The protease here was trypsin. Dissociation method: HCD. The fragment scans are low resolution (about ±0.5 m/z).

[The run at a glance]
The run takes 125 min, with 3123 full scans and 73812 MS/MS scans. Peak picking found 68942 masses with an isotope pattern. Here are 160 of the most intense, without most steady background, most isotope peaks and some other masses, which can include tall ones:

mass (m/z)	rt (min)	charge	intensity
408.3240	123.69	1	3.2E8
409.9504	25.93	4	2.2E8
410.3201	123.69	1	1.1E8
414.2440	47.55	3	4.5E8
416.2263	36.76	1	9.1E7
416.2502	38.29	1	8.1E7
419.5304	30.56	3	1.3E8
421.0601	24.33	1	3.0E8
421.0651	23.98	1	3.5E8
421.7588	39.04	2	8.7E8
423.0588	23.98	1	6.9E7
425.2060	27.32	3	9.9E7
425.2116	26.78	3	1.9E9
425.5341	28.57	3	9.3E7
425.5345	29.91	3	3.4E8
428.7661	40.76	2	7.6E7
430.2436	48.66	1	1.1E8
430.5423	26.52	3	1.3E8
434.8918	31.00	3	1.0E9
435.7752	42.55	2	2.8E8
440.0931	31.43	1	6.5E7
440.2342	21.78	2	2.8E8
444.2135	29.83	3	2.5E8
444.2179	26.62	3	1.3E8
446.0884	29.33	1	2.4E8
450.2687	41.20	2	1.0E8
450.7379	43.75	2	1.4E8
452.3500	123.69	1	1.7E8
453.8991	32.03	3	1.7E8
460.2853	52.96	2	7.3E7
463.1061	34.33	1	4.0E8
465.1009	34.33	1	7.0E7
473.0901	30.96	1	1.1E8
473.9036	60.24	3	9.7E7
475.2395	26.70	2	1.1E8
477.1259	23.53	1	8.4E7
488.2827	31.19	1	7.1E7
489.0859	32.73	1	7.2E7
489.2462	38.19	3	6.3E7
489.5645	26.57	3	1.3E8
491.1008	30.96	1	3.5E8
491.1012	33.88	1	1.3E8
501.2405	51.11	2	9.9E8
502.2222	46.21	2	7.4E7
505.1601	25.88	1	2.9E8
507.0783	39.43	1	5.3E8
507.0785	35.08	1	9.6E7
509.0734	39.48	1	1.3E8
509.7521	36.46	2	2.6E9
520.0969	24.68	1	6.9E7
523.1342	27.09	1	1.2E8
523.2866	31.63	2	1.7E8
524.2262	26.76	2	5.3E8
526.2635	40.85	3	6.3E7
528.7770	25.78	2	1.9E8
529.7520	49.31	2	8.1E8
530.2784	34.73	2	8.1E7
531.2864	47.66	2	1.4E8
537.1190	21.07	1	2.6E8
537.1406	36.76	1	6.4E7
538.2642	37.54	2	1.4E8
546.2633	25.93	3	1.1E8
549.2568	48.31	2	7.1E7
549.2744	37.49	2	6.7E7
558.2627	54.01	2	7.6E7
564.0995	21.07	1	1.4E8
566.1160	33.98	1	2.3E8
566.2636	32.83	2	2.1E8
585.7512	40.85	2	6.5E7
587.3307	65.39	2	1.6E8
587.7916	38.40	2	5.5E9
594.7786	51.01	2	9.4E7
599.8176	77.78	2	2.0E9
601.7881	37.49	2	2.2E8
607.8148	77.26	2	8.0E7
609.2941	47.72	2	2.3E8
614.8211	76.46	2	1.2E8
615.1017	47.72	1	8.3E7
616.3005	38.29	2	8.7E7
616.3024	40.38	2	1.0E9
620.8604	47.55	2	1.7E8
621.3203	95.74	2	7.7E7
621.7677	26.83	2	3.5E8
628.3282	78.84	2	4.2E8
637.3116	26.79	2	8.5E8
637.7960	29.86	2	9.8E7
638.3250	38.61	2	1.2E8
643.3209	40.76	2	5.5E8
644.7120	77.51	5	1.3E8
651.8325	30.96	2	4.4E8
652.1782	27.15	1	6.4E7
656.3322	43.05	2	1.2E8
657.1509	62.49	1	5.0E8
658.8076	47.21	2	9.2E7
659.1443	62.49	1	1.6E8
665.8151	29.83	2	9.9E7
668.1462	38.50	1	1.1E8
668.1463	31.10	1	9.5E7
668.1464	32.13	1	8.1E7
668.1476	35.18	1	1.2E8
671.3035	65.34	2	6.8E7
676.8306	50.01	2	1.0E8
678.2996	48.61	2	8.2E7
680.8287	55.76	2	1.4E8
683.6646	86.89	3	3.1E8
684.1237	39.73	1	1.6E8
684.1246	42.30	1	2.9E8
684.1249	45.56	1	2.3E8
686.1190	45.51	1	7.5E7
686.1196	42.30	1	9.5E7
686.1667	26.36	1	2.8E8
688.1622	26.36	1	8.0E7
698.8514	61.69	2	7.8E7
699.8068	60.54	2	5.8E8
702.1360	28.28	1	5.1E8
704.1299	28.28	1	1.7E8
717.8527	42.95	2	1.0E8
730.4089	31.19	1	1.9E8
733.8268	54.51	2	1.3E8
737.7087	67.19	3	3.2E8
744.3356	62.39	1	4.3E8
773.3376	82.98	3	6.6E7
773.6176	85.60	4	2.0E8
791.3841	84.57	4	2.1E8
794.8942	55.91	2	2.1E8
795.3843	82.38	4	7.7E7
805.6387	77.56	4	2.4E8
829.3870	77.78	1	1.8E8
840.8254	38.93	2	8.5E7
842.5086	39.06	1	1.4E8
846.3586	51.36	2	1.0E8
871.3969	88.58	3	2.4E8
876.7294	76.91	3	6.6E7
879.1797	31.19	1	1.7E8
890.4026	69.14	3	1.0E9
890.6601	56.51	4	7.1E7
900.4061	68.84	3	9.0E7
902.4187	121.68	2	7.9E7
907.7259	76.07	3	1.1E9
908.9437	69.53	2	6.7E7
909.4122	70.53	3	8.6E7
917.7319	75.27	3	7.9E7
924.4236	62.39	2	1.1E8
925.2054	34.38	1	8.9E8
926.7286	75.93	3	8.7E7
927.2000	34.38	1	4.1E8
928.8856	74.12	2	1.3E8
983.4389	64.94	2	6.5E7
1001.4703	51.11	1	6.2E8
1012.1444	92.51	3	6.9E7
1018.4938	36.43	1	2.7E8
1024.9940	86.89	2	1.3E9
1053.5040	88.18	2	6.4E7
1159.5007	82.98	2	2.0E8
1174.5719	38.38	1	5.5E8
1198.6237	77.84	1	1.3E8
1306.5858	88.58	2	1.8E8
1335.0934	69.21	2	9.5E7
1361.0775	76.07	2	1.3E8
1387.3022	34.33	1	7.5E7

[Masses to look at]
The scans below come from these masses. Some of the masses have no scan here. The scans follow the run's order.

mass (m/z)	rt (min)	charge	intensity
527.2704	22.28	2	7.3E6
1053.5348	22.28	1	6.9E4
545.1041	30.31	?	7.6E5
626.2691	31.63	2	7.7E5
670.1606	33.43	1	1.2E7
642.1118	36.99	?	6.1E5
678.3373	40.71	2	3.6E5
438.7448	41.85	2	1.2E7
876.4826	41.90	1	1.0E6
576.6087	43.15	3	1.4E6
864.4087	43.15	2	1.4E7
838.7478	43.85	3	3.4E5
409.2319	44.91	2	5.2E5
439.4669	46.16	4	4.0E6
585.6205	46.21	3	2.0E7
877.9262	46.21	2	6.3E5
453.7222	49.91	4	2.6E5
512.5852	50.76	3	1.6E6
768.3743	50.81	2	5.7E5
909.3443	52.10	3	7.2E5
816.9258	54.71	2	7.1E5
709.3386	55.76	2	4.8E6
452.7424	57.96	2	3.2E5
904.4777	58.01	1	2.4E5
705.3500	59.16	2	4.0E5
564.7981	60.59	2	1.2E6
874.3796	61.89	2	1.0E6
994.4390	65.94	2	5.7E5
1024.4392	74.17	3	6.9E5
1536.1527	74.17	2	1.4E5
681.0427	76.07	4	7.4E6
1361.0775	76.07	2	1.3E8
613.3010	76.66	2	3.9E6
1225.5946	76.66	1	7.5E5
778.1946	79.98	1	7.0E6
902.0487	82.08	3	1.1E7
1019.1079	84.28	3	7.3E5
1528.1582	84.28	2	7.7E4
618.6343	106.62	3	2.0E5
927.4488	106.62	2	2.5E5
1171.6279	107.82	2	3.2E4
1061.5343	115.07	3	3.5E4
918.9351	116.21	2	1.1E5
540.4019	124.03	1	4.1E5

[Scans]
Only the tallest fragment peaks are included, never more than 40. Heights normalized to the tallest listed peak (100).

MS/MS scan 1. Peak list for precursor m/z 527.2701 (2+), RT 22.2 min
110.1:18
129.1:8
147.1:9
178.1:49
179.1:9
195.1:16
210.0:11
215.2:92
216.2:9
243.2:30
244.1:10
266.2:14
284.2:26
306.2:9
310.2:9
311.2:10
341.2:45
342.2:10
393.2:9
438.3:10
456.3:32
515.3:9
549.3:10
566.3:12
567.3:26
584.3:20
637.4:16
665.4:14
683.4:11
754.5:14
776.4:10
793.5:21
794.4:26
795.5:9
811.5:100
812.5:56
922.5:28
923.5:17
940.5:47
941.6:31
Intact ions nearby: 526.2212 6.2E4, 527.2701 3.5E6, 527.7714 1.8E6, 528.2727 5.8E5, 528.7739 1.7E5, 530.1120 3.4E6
Interpretation: IEGGLQDGHK (99%)
Annotated peaks: 110.1 Imm-H | 129.1 y1-H2O | 147.1 y1 | 215.2 a2 | 243.2 b2 | 266.2 y2-H2O | 284.2 y2 | 341.2 y3 | 438.3 y4-H2O | 456.3 y4 | 566.3 y5-H2O | 567.3 y5-NH3 | 584.3 y5 | 754.5 y7 | 793.5 y8-H2O | 794.4 y8-NH3 | 795.5 y8-NH3+i | 811.5 y8 | 812.5 y8+i | 940.5 y9 | 941.6 y9+i

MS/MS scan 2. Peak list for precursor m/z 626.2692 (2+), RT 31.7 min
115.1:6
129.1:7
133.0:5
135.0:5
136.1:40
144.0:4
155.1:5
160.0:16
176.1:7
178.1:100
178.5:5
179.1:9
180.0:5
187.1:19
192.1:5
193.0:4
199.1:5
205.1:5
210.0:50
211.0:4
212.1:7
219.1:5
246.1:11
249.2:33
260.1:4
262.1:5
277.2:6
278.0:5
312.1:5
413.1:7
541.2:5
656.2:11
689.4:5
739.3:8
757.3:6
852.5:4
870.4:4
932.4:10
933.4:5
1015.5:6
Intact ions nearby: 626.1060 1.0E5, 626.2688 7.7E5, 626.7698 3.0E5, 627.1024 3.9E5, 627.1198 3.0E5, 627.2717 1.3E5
Interpretation: YIC(+57.02)DHQDTLS (60%)
Annotated peaks: 219.1 y2 | 249.2 a2 | 277.2 b2 | 689.4 b5 | 932.4 b7 | 933.4 b7+i | 1015.5 b8-H2O

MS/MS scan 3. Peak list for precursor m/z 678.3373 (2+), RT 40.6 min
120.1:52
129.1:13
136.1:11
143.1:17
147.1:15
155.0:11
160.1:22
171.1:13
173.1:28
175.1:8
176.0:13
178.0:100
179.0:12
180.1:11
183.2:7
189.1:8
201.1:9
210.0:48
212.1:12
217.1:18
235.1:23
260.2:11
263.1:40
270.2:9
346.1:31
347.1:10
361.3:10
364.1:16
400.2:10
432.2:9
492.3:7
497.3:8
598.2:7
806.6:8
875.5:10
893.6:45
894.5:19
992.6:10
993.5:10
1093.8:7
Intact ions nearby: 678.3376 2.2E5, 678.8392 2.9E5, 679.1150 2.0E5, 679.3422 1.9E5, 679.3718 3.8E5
Interpretation: FDTVSESGTATLK (99%)
Annotated peaks: 129.1 y1-H2O | 147.1 y1 | 235.1 a2 | 260.2 y2 | 263.1 b2 | 346.1 b3-H2O | 361.3 y3 | 364.1 b3 | 432.2 y4 | 497.3 y10²⁺ | 806.6 y8 | 875.5 y9-H2O | 893.6 y9 | 894.5 y9+i | 992.6 y10

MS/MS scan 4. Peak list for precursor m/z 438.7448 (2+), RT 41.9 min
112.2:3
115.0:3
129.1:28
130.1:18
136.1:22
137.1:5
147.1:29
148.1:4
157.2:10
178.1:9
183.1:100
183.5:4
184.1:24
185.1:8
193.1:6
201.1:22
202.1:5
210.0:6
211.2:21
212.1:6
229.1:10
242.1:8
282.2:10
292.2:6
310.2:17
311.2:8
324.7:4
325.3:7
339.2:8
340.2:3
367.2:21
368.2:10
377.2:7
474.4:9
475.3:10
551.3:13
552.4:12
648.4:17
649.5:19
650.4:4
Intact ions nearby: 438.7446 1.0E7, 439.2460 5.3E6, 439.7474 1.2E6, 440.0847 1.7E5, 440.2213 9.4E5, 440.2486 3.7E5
Interpretation: LDPIAGYK (99%)
Annotated peaks: 129.1 y1-H2O | 136.1 Imm-Y | 147.1 y1 | 201.1 a2 | 211.2 b2-H2O | 229.1 b2 | 292.2 y2-H2O | 310.2 y2 | 324.7 y6²⁺ | 367.2 y3 | 551.3 y5 | 648.4 y6

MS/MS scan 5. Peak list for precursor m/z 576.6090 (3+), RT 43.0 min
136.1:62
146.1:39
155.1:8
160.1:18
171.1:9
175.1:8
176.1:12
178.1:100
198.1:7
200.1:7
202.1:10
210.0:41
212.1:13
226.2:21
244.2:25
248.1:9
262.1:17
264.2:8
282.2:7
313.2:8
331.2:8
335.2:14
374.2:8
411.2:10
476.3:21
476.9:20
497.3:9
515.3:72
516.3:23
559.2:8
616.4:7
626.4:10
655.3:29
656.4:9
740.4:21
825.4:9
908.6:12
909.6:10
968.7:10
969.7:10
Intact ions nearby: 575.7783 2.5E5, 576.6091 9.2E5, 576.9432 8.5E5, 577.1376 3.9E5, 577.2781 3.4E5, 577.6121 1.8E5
Interpretation: LGPPSEEDYPQPSSPK (90%)
Annotated peaks: 136.1 Imm-Y | 171.1 b2 | 210.0 y4²⁺ | 226.2 y2-H2O | 244.2 y2 | 313.2 y3-H2O | 331.2 y3 | 497.3 y5-H2O | 515.3 y5 | 516.3 y5+i | 626.4 y6-NH3 | 740.4 y7 | 825.4 b8

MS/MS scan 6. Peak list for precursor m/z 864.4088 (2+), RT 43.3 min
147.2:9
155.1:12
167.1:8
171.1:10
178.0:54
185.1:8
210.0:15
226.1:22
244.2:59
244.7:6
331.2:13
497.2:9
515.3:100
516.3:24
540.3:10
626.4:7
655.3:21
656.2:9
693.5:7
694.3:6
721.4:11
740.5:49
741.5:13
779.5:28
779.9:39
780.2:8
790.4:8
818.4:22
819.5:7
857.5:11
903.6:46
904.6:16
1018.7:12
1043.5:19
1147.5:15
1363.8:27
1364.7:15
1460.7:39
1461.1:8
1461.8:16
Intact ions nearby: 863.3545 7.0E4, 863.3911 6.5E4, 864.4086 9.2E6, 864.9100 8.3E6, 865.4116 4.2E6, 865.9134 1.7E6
Same neutral mass as scan 5, at another charge and at about the same time. Recurring here: scan 5's b2, y2, y3, y5 and y7.
Interpretation: LGPPSEEDYPQPSSPK (99%)
Annotated peaks: 147.2 y1 | 171.1 b2 | 226.1 y2-H2O | 244.2 y2 | 331.2 y3 | 497.2 y5-H2O | 515.3 y5 | 516.3 y5+i | 626.4 y6-NH3 | 693.5 b7-NH3 | 740.5 y7 | 741.5 y7+i | 779.5 y14²⁺ | 903.6 y8 | 904.6 y8+i | 1018.7 y9 | 1147.5 y10 | 1363.8 y12 | 1364.7 y12+i | 1460.7 y13

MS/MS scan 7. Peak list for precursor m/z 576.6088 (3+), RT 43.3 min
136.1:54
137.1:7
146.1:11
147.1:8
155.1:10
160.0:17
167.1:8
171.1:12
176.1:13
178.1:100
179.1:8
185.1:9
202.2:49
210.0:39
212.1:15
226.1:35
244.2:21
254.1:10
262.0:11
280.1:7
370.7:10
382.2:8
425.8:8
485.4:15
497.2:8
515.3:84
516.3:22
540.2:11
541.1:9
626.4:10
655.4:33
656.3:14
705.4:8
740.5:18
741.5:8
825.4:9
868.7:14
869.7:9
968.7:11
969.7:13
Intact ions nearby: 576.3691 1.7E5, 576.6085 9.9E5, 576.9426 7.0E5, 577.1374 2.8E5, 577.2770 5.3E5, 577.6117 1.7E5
The same precursor as scan 5 and at about the same time. Shared peaks include that scan's b2, b8, y2, y4²⁺, y5 and y7.
Interpretation: LGPPSEEDYPQPSSPK (90%)
Annotated peaks: 136.1 Imm-Y | 171.1 b2 | 210.0 y4²⁺ | 226.1 y2-H2O | 244.2 y2 | 370.7 y7²⁺ | 497.2 y5-H2O | 515.3 y5 | 516.3 y5+i | 626.4 y6-NH3 | 740.5 y7 | 741.5 y7+i | 825.4 b8

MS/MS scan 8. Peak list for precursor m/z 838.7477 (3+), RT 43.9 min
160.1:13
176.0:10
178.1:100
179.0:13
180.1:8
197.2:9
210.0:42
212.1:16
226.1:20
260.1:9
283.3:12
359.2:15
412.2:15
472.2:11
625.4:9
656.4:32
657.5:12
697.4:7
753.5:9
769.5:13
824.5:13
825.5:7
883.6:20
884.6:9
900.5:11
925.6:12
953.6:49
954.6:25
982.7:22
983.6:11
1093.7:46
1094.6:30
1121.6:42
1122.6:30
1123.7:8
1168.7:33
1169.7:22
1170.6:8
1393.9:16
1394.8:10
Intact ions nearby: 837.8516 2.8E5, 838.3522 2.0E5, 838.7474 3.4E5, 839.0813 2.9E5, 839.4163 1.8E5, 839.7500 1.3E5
Interpretation: GRPQE(+57.02)AGAEPAPQGEVNLPAESPR (30%) or (+57.02)-GRPQEAGAEPAPQGEVNLPAESPR (20%)
These differ only in where the modification sits.
Annotated peaks (top candidate): 197.2 b2-NH3 | 283.3 a3 | 359.2 y3 | 625.4 b5 | 656.4 y6 | 657.5 y6+i | 697.4 y13²⁺ | 753.5 b7 | 769.5 y7 | 824.5 b8 | 825.5 b8+i | 883.6 y8 | 884.6 y8+i | 925.6 a9 | 953.6 b9 | 954.6 b9+i | 982.7 y9 | 983.6 y9+i | 1121.6 b11 | 1122.6 b11+i | 1168.7 y11 | 1169.7 y11+i | 1393.9 y13 | 1394.8 y13+i

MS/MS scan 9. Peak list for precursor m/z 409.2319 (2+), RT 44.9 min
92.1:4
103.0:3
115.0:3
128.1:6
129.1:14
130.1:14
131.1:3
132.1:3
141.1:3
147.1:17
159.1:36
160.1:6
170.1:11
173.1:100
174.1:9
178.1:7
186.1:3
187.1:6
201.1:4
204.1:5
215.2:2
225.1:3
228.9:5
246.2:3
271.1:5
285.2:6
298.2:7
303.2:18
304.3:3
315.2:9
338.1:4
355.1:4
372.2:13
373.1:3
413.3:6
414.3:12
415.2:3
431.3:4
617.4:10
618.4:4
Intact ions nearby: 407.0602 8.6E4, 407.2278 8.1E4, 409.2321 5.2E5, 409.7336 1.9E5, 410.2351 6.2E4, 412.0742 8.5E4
Interpretation: SLWQGVK (99%)
Annotated peaks: 129.1 y1-H2O | 147.1 y1 | 159.1 Imm-W | 173.1 a2 | 201.1 b2 | 246.2 y2 | 285.2 y3-H2O | 303.2 y3 | 413.3 y4-H2O | 414.3 y4-NH3 | 415.2 y4-NH3+i | 431.3 y4 | 617.4 y5 | 618.4 y5+i

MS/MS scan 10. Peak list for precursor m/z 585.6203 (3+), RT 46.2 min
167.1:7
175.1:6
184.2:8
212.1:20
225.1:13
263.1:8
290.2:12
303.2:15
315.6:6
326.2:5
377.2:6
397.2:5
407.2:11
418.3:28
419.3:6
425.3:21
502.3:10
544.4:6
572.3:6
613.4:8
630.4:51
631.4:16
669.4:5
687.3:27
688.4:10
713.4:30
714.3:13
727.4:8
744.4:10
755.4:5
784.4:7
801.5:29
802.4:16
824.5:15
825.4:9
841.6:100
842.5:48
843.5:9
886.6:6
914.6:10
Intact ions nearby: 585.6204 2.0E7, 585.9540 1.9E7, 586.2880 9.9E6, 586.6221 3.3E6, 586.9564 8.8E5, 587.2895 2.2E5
Interpretation: HSTVFDNLPNPDDRK (99%)
Annotated peaks: 225.1 b2 | 303.2 y2 | 315.6 y5²⁺ | 326.2 b3 | 397.2 a4 | 407.2 b4-H2O | 418.3 y3 | 419.3 y3+i | 425.3 b4 | 544.4 a5 | 572.3 b5 | 613.4 y5-NH3 | 630.4 y5 | 631.4 y5+i | 687.3 b6 | 688.4 b6+i | 744.4 y6 | 784.4 b7-NH3 | 801.5 b7 | 802.4 b7+i | 824.5 y7-NH3 | 825.4 y7-NH3+i | 841.6 y7 | 842.5 y7+i | 914.6 b8

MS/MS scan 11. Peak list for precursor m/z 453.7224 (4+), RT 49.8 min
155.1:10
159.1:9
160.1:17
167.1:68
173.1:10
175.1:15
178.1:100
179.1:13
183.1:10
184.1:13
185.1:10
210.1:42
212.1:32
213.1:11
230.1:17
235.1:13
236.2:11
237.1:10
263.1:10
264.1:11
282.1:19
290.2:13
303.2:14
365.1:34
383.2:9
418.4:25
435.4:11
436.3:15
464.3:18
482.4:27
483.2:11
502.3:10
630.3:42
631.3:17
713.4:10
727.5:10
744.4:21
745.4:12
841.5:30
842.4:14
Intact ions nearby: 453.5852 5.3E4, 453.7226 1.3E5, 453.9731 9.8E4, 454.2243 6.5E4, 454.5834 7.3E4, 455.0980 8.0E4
Interpretation: (+57.02)-HSTVFDNLPNPDDRK (40%) or H(+57.02)STVFDNLPNPDDRK (35%)
These differ only in where the modification sits.
Annotated peaks (top candidate): 167.1 a1 | 210.1 y3²⁺ | 282.1 b2 | 303.2 y2 | 365.1 b3-H2O | 383.2 b3 | 418.4 y3 | 464.3 b4-H2O | 482.4 b4 | 483.2 b4+i | 630.3 y5 | 631.3 y5+i | 744.4 y6 or b6 | 841.5 y7 | 842.4 y7+i

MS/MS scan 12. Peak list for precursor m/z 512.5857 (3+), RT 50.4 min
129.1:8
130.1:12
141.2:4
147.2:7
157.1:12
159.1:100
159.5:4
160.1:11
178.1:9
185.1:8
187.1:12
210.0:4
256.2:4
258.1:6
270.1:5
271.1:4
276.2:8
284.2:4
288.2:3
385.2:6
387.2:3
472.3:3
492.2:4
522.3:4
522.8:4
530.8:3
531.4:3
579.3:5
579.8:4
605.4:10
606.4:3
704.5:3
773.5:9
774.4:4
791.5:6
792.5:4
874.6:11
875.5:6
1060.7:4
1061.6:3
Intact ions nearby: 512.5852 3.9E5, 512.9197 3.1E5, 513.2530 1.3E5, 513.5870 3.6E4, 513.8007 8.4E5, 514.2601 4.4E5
Interpretation: KEPPVYAAGSMEEK (90%)
Annotated peaks: 129.1 y1-H2O | 147.2 y1 | 178.1 b3²⁺ | 276.2 y2 | 387.2 y3-H2O | 605.4 y5-H2O | 606.4 y5-H2O+i | 704.5 y13²⁺

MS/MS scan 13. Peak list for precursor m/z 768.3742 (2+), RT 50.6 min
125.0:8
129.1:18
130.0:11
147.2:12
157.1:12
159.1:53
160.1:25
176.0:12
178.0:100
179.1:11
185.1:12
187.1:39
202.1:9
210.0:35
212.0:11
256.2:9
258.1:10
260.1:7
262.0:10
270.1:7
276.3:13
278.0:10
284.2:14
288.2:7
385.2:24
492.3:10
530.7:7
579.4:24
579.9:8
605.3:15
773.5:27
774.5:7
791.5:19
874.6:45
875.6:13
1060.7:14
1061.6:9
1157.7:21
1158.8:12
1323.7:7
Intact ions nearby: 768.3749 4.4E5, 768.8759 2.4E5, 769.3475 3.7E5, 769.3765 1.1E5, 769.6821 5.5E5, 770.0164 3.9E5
Interpretation: KEPPVYAAGSMEEK (60%)
Annotated peaks: 129.1 y1-H2O | 147.2 y1 | 258.1 b2 | 276.3 y2 | 605.3 y5-H2O

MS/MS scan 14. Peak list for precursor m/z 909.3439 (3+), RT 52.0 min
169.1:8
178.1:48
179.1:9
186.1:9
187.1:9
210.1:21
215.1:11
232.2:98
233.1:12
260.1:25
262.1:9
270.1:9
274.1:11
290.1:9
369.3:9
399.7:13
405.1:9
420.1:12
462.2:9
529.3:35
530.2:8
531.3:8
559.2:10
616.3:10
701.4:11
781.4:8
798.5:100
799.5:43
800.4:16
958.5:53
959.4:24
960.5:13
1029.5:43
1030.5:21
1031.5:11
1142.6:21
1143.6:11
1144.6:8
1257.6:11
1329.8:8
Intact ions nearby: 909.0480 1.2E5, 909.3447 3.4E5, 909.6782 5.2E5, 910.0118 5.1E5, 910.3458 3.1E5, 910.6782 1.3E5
Interpretation: C(+57.02)VC(+57.02)EDGFTGPDC(+57.02)ADLAC(+57.02)PGDC(+57.02)HGR (99%)
Annotated peaks: 232.2 y2 | 260.1 b2 | 369.3 y3 | 399.7 y7²⁺ | 420.1 b3 | 529.3 y4 | 530.2 y4+i | 531.3 b4-H2O | 701.4 y6 | 781.4 y7-NH3 | 798.5 y7 | 799.5 y7+i | 958.5 y8 | 959.4 y8+i | 1029.5 y9 | 1030.5 y9+i | 1142.6 y10 | 1143.6 y10+i | 1257.6 y11

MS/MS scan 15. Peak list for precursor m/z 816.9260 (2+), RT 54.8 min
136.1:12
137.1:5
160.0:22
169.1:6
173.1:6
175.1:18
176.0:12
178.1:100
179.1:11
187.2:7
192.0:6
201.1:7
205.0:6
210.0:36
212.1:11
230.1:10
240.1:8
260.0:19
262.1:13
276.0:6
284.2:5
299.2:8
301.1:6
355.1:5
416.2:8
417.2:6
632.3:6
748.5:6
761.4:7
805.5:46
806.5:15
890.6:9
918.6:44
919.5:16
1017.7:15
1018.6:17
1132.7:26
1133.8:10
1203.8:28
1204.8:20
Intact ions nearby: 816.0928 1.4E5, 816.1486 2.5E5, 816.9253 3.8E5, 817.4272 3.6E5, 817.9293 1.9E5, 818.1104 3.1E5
Interpretation: ISTQADVIGTETLER (99%)
Annotated peaks: 173.1 a2 | 175.1 y1 | 284.2 b3-H2O | 748.5 y6 | 805.5 y7 | 806.5 y7+i | 918.6 y8 | 919.5 y8+i | 1017.7 y9 | 1132.7 y10 | 1133.8 y10+i | 1203.8 y11 | 1204.8 y11+i

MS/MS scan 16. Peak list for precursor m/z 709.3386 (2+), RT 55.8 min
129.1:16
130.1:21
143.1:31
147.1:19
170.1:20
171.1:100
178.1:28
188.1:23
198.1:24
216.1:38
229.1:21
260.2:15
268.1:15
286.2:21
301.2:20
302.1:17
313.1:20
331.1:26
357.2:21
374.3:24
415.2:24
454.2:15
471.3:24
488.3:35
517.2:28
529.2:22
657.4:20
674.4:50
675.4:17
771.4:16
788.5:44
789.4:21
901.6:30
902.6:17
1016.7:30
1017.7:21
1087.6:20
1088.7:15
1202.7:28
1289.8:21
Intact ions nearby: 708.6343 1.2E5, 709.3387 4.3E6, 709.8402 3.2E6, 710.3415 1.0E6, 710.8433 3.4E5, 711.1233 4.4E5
Interpretation: (+57.02)-ASDADLNWNNLK (70%)
Annotated peaks: 129.1 b1 | 130.1 y1-NH3 | 147.1 y1 | 188.1 a2 | 198.1 b2-H2O | 216.1 b2 | 260.2 y2 | 313.1 b3-H2O | 331.1 b3 | 374.3 y3 | 471.3 y4-NH3 | 488.3 y4 | 517.2 b5 | 657.4 y5-NH3 | 674.4 y5 | 675.4 y5+i | 771.4 y6-NH3 | 788.5 y6 | 789.4 y6+i | 901.6 y7 | 902.6 y7+i | 1016.7 y8 | 1017.7 y8+i | 1087.6 y9 | 1088.7 y9+i | 1202.7 y10 | 1289.8 y11

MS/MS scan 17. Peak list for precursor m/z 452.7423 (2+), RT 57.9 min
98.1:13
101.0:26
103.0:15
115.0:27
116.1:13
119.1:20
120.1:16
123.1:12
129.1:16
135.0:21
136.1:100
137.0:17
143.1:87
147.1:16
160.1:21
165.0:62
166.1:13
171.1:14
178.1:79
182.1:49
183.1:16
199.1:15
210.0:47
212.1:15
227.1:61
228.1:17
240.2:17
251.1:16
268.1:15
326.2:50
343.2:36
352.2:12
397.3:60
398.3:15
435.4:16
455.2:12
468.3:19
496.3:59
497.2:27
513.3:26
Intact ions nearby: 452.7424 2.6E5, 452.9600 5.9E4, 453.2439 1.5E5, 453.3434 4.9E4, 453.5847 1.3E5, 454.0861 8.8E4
Interpretation: GIPEVQVY (98%)
Annotated peaks: 136.1 Imm-Y | 143.1 a2 | 171.1 b2 | 182.1 y1 | 240.2 a3 | 268.1 b3 | 397.3 b4 | 398.3 b4+i | 496.3 b5

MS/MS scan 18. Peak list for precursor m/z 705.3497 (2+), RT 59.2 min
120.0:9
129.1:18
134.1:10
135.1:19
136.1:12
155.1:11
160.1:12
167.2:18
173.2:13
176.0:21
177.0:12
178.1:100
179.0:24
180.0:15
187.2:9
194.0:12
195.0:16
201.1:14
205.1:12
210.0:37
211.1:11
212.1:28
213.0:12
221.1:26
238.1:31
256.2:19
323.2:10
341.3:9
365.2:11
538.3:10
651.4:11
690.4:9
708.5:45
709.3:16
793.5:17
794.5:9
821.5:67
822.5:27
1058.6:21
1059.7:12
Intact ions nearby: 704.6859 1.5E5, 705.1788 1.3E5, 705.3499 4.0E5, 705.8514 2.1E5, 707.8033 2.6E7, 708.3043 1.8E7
Interpretation: AVGHLDDLPGTLSD (90%)
Annotated peaks: 134.1 y1 | 210.0 b3-H2O or y4-NH3²⁺ | 221.1 y2 | 365.2 b4 | 690.4 b7-H2O | 708.5 b7 | 709.3 b7+i | 793.5 a8 | 821.5 b8 | 822.5 b8+i | 1058.6 b11-H2O | 1059.7 b11-H2O+i

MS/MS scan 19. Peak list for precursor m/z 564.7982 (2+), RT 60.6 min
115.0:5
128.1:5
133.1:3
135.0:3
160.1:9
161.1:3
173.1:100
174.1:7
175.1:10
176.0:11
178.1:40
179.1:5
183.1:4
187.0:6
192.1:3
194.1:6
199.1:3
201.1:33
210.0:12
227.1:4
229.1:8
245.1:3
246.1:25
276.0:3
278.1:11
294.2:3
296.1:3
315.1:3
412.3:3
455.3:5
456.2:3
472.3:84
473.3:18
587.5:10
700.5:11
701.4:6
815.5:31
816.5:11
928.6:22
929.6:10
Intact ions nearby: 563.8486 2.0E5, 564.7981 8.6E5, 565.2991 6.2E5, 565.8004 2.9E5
Interpretation: SILDIDPEAR (99%)
Annotated peaks: 173.1 a2 | 175.1 y1 | 183.1 b2-H2O | 201.1 b2 | 229.1 y2-NH3 | 246.1 y2 | 294.2 y5²⁺ | 296.1 b3-H2O | 455.3 y4-NH3 | 472.3 y4 | 473.3 y4+i | 587.5 y5 | 700.5 y6 | 701.4 y6+i | 815.5 y7 | 816.5 y7+i | 928.6 y8 | 929.6 y8+i

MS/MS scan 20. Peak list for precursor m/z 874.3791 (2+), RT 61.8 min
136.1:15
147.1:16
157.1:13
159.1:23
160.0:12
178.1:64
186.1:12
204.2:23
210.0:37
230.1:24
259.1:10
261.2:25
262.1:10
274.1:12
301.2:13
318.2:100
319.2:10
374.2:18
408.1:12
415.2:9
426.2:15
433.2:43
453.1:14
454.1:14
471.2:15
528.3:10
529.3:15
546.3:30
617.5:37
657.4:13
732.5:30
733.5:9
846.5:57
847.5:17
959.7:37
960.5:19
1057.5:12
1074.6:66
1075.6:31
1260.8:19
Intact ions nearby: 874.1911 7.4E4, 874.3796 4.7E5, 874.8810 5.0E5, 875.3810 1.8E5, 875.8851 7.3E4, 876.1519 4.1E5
Interpretation: SGNDNWDLNDALDGGGK (99%)
Annotated peaks: 147.1 y1 | 159.1 Imm-W | 186.1 y2-H2O | 204.2 y2 | 259.1 b3 | 261.2 y3 | 301.2 y4-NH3 | 318.2 y4 | 374.2 b4 | 433.2 y5 | 471.2 b5-NH3 | 528.3 y6-H2O | 546.3 y6 | 617.5 y7 | 657.4 b6-NH3 | 732.5 y8 | 733.5 y8+i | 846.5 y9 | 847.5 y9+i | 959.7 y10 | 960.5 y10+i | 1057.5 y11-NH3 | 1074.6 y11 | 1075.6 y11+i | 1260.8 y12

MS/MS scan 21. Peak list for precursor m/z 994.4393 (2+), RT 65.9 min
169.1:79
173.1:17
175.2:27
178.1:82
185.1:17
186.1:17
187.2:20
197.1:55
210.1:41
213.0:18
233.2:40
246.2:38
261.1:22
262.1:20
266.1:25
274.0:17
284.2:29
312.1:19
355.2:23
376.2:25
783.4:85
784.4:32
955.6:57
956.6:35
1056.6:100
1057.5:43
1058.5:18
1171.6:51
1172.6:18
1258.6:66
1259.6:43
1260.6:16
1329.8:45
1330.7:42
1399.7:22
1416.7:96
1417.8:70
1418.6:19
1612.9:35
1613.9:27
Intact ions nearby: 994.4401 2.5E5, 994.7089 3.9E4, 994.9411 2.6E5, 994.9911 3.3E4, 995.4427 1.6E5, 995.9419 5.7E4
Interpretation: IFDPVSASDTGDFTC(+57.02)EAR (99%)
Annotated peaks: 175.2 y1 | 233.2 a2 | 246.2 y2 | 261.1 b2 | 376.2 b3 | 783.4 y6 | 784.4 y6+i | 955.6 y8 | 956.6 y8+i | 1056.6 y9 | 1057.5 y9+i | 1171.6 y10 | 1172.6 y10+i | 1258.6 y11 | 1259.6 y11+i | 1329.8 y12 | 1330.7 y12+i | 1399.7 y13-NH3 | 1416.7 y13 | 1417.8 y13+i | 1612.9 y15

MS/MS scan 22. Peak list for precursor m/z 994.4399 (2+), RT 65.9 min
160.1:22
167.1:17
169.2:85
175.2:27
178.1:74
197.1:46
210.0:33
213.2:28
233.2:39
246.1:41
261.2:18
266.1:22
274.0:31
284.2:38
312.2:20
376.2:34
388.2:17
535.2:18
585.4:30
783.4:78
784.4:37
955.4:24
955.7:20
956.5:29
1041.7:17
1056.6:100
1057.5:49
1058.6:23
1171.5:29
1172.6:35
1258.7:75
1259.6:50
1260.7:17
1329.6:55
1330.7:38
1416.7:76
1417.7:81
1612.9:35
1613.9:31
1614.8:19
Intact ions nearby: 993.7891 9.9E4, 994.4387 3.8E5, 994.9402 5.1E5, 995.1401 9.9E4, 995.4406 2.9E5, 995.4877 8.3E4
The same precursor as scan 21 and at about the same time. Recurring here: scan 21's y6, y8, y9, y10, y11, y12, y13 and y15.
Interpretation: IFDPVSASDTGDFTC(+57.02)EAR (99%)
Annotated peaks: 175.2 y1 | 233.2 a2 | 246.1 y2 | 261.2 b2 | 376.2 b3 | 535.2 y4 | 783.4 y6 | 784.4 y6+i | 955.4 y8 | 1056.6 y9 | 1057.5 y9+i | 1171.5 y10 | 1258.7 y11 | 1259.6 y11+i | 1329.6 y12 | 1330.7 y12+i | 1416.7 y13 | 1417.7 y13+i | 1612.9 y15 | 1613.9 y15+i

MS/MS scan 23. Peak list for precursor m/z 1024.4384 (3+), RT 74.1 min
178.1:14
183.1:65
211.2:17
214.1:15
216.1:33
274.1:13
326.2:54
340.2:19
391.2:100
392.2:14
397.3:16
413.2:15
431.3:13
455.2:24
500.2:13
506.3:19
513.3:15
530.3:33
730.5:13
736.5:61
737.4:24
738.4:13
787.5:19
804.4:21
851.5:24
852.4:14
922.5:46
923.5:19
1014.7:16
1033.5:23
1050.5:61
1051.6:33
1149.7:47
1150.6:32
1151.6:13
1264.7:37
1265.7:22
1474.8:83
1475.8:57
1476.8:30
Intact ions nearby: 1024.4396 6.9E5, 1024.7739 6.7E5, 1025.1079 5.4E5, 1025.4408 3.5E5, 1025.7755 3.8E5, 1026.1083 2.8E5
Interpretation: TNTNVNC(+57.02)PIEC(+57.02)FM(+15.99)PLDVQADTEDSRE (99%)
Annotated peaks: 216.1 b2 | 391.2 y3 | 392.2 y3+i | 413.2 b4-H2O | 431.3 b4 | 506.3 y4 | 513.3 b5-NH3 | 530.3 b5 | 736.5 y6 | 737.4 y6+i | 787.5 b7-NH3 | 804.4 b7 | 851.5 y7 | 852.4 y7+i | 922.5 y8 | 923.5 y8+i | 1014.7 b9 | 1033.5 y9-NH3 | 1050.5 y9 | 1051.6 y9+i | 1149.7 y10 | 1150.6 y10+i | 1264.7 y11 | 1265.7 y11+i | 1474.8 y13 | 1475.8 y13+i

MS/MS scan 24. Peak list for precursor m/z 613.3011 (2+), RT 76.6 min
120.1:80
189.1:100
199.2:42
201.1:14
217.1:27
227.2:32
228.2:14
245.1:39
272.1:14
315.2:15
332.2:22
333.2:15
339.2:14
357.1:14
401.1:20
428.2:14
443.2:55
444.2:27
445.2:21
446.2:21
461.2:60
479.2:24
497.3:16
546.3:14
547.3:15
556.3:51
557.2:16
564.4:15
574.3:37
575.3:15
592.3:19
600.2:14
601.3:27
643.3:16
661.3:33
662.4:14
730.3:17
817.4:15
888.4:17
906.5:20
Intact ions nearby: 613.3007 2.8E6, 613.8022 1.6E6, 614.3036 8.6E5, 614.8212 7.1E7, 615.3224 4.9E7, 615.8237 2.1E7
Interpretation: EDFSLSSSALIG (90%)
Annotated peaks: 120.1 Imm-F | 189.1 y2 | 217.1 a2 | 227.2 b2-H2O | 245.1 b2 | 461.2 b4-H2O | 479.2 b4 | 547.3 y6 | 564.4 a5 | 574.3 b5-H2O | 575.3 b5-H2O+i | 592.3 b5 | 661.3 b6-H2O | 662.4 b6-H2O+i | 906.5 b9-H2O

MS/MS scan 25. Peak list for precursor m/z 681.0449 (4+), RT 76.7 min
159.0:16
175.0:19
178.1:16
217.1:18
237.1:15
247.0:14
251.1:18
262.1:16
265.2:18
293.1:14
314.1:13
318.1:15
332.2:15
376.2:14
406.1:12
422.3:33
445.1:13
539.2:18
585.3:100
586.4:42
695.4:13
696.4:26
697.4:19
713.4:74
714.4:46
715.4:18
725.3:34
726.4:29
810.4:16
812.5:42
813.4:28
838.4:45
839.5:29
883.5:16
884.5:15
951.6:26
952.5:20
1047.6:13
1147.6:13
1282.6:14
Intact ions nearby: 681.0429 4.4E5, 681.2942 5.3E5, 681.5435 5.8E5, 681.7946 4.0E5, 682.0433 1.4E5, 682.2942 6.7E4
Interpretation: GNDDHWIIDTDYETYAVQYSC(+57.02)R (99%)
Annotated peaks: 159.0 Imm-W | 175.0 y1 | 293.1 y4²⁺ | 318.1 y2-NH3 | 422.3 y3 | 539.2 b5 | 585.3 y4 | 586.4 y4+i | 695.4 y5-H2O | 696.4 y5-NH3 | 713.4 y5 | 725.3 b6 | 810.4 a7 | 812.5 y6 | 813.4 y6+i | 838.4 b7 or b14²⁺ | 883.5 y7 | 951.6 b8 | 952.5 b8+i | 1147.6 y9 | 1282.6 b11

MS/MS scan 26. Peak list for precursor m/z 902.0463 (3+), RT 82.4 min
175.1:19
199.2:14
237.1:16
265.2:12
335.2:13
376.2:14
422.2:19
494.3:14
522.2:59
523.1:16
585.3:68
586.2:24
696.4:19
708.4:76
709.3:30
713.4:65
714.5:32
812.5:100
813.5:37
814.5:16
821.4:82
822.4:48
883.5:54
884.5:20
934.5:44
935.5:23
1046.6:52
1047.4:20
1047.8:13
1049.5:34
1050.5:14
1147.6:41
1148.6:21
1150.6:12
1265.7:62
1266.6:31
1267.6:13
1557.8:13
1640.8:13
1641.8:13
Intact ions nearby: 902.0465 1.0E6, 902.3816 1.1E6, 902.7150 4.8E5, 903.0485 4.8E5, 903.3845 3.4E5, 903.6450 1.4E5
Compared with scan 25, this peptide measures about 17.03 Da lighter. Shared peaks include scan 25's y1, y3, y4, y5, y6, y7 and y9. Shifted by that mass: scan 25's b5 to 522.2, b6 to 708.4, b8 to 934.5.
Interpretation: GN(-17.03)DDHWIIDTDYETYAVQYSC(+57.02)R (70%)
Annotated peaks: 175.1 y1 | 335.2 y2 | 422.2 y3 | 494.3 a5 | 522.2 b5 | 523.1 b5+i | 585.3 y4 | 586.2 y4+i | 696.4 y5-NH3 | 708.4 b6 | 709.3 b6+i | 713.4 y5 | 714.5 y5+i | 812.5 y6 | 813.5 y6+i | 821.4 b7 | 822.4 b7+i | 883.5 y7 | 884.5 y7+i | 934.5 b8 | 935.5 b8+i | 1046.6 y8 | 1047.4 y8+i | 1049.5 b9 | 1050.5 b9+i | 1147.6 y9 | 1148.6 y9+i | 1150.6 b10 | 1265.7 b21²⁺ or b11 | 1557.8 b13 | 1640.8 b14-H2O | 1641.8 b14-H2O+i

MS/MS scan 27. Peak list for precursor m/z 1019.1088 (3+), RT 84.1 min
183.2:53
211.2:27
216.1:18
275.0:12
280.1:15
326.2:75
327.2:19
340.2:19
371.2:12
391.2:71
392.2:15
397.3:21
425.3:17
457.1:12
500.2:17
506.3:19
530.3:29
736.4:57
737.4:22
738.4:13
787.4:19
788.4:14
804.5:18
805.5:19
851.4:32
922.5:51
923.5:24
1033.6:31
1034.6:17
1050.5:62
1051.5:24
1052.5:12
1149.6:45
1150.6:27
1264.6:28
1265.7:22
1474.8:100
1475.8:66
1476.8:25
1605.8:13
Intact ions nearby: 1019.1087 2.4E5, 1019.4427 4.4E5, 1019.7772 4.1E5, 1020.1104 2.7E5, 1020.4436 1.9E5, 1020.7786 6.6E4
Relative to scan 23, the neutral mass is about 15.99 Da lighter. The peaks in common include that scan's y4, y6, y7, y8, y9, y10, y11 and y13.
Interpretation: TNTNVNC(+57.02)PIEC(+57.02)FMPLDVQADTEDSRE (99%)
Annotated peaks: 216.1 b2 | 391.2 y3 | 392.2 y3+i | 506.3 y4 | 530.3 b5 | 736.4 y6 | 737.4 y6+i | 787.4 b7-NH3 | 804.5 b7 | 851.4 y7 | 922.5 y8 | 923.5 y8+i | 1050.5 y9 | 1051.5 y9+i | 1149.6 y10 | 1150.6 y10+i | 1264.6 y11 | 1265.7 y11+i | 1474.8 y13 | 1475.8 y13+i | 1605.8 y14

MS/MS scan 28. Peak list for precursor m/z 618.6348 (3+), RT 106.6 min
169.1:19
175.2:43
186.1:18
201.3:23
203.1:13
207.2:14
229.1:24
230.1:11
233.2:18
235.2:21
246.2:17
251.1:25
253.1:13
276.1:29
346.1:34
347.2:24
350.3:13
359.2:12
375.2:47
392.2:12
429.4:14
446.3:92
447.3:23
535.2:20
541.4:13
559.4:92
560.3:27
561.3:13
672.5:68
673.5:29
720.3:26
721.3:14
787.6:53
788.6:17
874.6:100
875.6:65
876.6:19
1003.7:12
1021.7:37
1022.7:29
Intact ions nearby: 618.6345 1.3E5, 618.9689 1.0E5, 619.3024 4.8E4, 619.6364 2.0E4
Interpretation: C(+57.02)DVC(+57.02)GQLFSDLLSLAR (99%)
Annotated peaks: 175.2 y1 | 229.1 y2-NH3 | 246.2 y2 | 276.1 b2 | 359.2 y3 | 375.2 b3 | 446.3 y4 | 447.3 y4+i | 535.2 b4 | 541.4 y5-H2O | 559.4 y5 | 560.3 y5+i | 672.5 y6 | 673.5 y6+i | 720.3 b6 | 721.3 b6+i | 787.6 y7 | 788.6 y7+i | 874.6 y8 | 875.6 y8+i | 1021.7 y9 | 1022.7 y9+i

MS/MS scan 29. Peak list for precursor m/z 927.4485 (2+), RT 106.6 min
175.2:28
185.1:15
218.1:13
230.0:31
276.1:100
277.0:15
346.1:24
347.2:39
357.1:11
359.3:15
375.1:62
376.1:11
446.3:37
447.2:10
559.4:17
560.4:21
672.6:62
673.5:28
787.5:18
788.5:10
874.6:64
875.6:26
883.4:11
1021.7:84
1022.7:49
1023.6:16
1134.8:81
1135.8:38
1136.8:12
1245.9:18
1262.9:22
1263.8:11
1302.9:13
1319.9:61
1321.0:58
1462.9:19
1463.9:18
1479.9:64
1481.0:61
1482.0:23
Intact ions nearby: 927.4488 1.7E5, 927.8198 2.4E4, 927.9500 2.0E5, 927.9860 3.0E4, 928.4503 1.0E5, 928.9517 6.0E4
The same neutral mass as scan 28, at another charge and at about the same time. The peaks in common include scan 28's y1, y3, y4, y5, y6, y7, y8 and y9.
Interpretation: C(+57.02)DVC(+57.02)GQLFSDLLSLAR (99%)
Annotated peaks: 175.2 y1 | 276.1 b2 | 347.2 a3 | 357.1 b3-H2O | 359.3 y3 | 375.1 b3 | 376.1 b3+i | 446.3 y4 | 447.2 y4+i | 559.4 y5 | 672.6 y6 | 673.5 y6+i | 787.5 y7 | 788.5 y7+i | 874.6 y8 | 875.6 y8+i | 1021.7 y9 | 1022.7 y9+i | 1134.8 y10 | 1135.8 y10+i | 1262.9 y11 | 1263.8 y11+i | 1302.9 y12-NH3 | 1319.9 y12 | 1321.0 y12+i | 1479.9 y13 | 1481.0 y13+i

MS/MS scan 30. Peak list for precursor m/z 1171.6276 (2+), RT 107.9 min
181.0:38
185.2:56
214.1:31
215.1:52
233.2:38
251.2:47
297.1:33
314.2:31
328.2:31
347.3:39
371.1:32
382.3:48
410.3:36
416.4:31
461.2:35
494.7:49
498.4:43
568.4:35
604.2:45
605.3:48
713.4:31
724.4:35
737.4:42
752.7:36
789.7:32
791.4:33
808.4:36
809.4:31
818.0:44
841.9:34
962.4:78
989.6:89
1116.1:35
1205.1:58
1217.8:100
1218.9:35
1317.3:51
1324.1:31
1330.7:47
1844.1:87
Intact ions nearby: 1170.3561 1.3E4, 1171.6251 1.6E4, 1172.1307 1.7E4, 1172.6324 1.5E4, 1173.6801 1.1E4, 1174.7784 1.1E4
Interpretation: TLGGAVSLAELLEVGVLDEETAR (90%)
Annotated peaks: 215.1 b2 | 347.3 y3 | 382.3 b5-H2O | 568.4 b7-H2O | 605.3 y5 | 989.6 y9 | 1217.8 y11 | 1218.9 y11+i | 1330.7 y12 | 1844.1 y17

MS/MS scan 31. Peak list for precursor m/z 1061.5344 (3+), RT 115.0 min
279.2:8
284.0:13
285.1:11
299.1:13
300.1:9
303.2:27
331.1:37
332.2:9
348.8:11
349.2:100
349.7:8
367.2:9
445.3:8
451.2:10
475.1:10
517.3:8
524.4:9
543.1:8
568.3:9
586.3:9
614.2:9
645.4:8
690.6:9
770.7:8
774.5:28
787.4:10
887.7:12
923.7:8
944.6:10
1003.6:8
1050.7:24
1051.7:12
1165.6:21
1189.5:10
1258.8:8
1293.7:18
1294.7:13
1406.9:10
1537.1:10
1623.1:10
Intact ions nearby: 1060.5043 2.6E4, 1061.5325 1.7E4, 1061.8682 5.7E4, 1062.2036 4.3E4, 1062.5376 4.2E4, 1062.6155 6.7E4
Interpretation: QGLLEFVDITAASNTSEIQDYLEQLTGAR (90%)
Annotated peaks: 299.1 b3 | 303.2 y3 | 517.3 y5 | 524.4 b5-NH3 | 645.4 y6 | 770.7 b7-NH3 | 774.5 y7 | 787.4 b7 | 887.7 y8 | 1050.7 y9 | 1051.7 y9+i | 1165.6 y10 | 1258.8 b12 | 1293.7 y11 | 1294.7 y11+i | 1406.9 y12 | 1623.1 y14

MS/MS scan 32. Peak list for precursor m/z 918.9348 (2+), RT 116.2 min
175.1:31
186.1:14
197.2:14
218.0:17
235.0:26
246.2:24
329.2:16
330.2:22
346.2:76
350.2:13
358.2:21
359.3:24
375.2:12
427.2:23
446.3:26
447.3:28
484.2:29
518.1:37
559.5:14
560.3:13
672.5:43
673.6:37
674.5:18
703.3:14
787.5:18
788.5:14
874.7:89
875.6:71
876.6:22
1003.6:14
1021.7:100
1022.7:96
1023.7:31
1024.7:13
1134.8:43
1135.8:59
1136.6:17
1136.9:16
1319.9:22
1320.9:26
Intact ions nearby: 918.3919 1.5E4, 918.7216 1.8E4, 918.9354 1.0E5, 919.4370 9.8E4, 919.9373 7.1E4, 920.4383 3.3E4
Interpretation: no peptide assigned

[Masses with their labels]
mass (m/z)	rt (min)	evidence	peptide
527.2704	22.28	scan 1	IEGGLQDGHK
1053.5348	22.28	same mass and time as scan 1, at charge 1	IEGGLQDGHK
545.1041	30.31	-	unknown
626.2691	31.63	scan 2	YIC(+57.02)DHQDTLS (uncertain)
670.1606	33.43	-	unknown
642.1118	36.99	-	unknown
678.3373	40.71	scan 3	FDTVSESGTATLK
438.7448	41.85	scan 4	LDPIAGYK
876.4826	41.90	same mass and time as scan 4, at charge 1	LDPIAGYK
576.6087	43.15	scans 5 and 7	LGPPSEEDYPQPSSPK
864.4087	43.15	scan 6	LGPPSEEDYPQPSSPK
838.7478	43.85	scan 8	GRPQE(+57.02)AGAEPAPQGEVNLPAESPR (only a guess)
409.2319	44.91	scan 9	SLWQGVK
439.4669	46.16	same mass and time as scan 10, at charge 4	HSTVFDNLPNPDDRK
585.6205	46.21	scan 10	HSTVFDNLPNPDDRK
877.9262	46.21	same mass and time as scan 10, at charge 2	HSTVFDNLPNPDDRK
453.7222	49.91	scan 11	(+57.02)-HSTVFDNLPNPDDRK (only a guess)
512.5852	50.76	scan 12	KEPPVYAAGSMEEK
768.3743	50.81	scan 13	KEPPVYAAGSMEEK (uncertain)
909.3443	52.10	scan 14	C(+57.02)VC(+57.02)EDGFTGPDC(+57.02)ADLAC(+57.02)PGDC(+57.02)HGR
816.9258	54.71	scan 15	ISTQADVIGTETLER
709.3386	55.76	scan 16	(+57.02)-ASDADLNWNNLK (uncertain)
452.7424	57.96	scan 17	GIPEVQVY
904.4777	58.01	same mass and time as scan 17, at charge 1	GIPEVQVY
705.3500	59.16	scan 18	AVGHLDDLPGTLSD
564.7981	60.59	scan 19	SILDIDPEAR
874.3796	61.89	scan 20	SGNDNWDLNDALDGGGK
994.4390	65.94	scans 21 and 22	IFDPVSASDTGDFTC(+57.02)EAR
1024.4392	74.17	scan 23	TNTNVNC(+57.02)PIEC(+57.02)FM(+15.99)PLDVQADTEDSRE
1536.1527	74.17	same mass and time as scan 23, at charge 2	TNTNVNC(+57.02)PIEC(+57.02)FM(+15.99)PLDVQADTEDSRE
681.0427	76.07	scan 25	GNDDHWIIDTDYETYAVQYSC(+57.02)R
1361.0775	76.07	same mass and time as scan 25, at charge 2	GNDDHWIIDTDYETYAVQYSC(+57.02)R
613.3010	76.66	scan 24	EDFSLSSSALIG
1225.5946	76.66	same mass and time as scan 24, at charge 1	EDFSLSSSALIG
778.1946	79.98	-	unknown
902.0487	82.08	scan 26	GN(-17.03)DDHWIIDTDYETYAVQYSC(+57.02)R (uncertain)
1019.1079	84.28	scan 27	TNTNVNC(+57.02)PIEC(+57.02)FMPLDVQADTEDSRE
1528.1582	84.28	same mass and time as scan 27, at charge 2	TNTNVNC(+57.02)PIEC(+57.02)FMPLDVQADTEDSRE
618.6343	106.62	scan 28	C(+57.02)DVC(+57.02)GQLFSDLLSLAR
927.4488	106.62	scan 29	C(+57.02)DVC(+57.02)GQLFSDLLSLAR
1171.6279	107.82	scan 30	TLGGAVSLAELLEVGVLDEETAR
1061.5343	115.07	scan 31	QGLLEFVDITAASNTSEIQDYLEQLTGAR
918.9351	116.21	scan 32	unknown
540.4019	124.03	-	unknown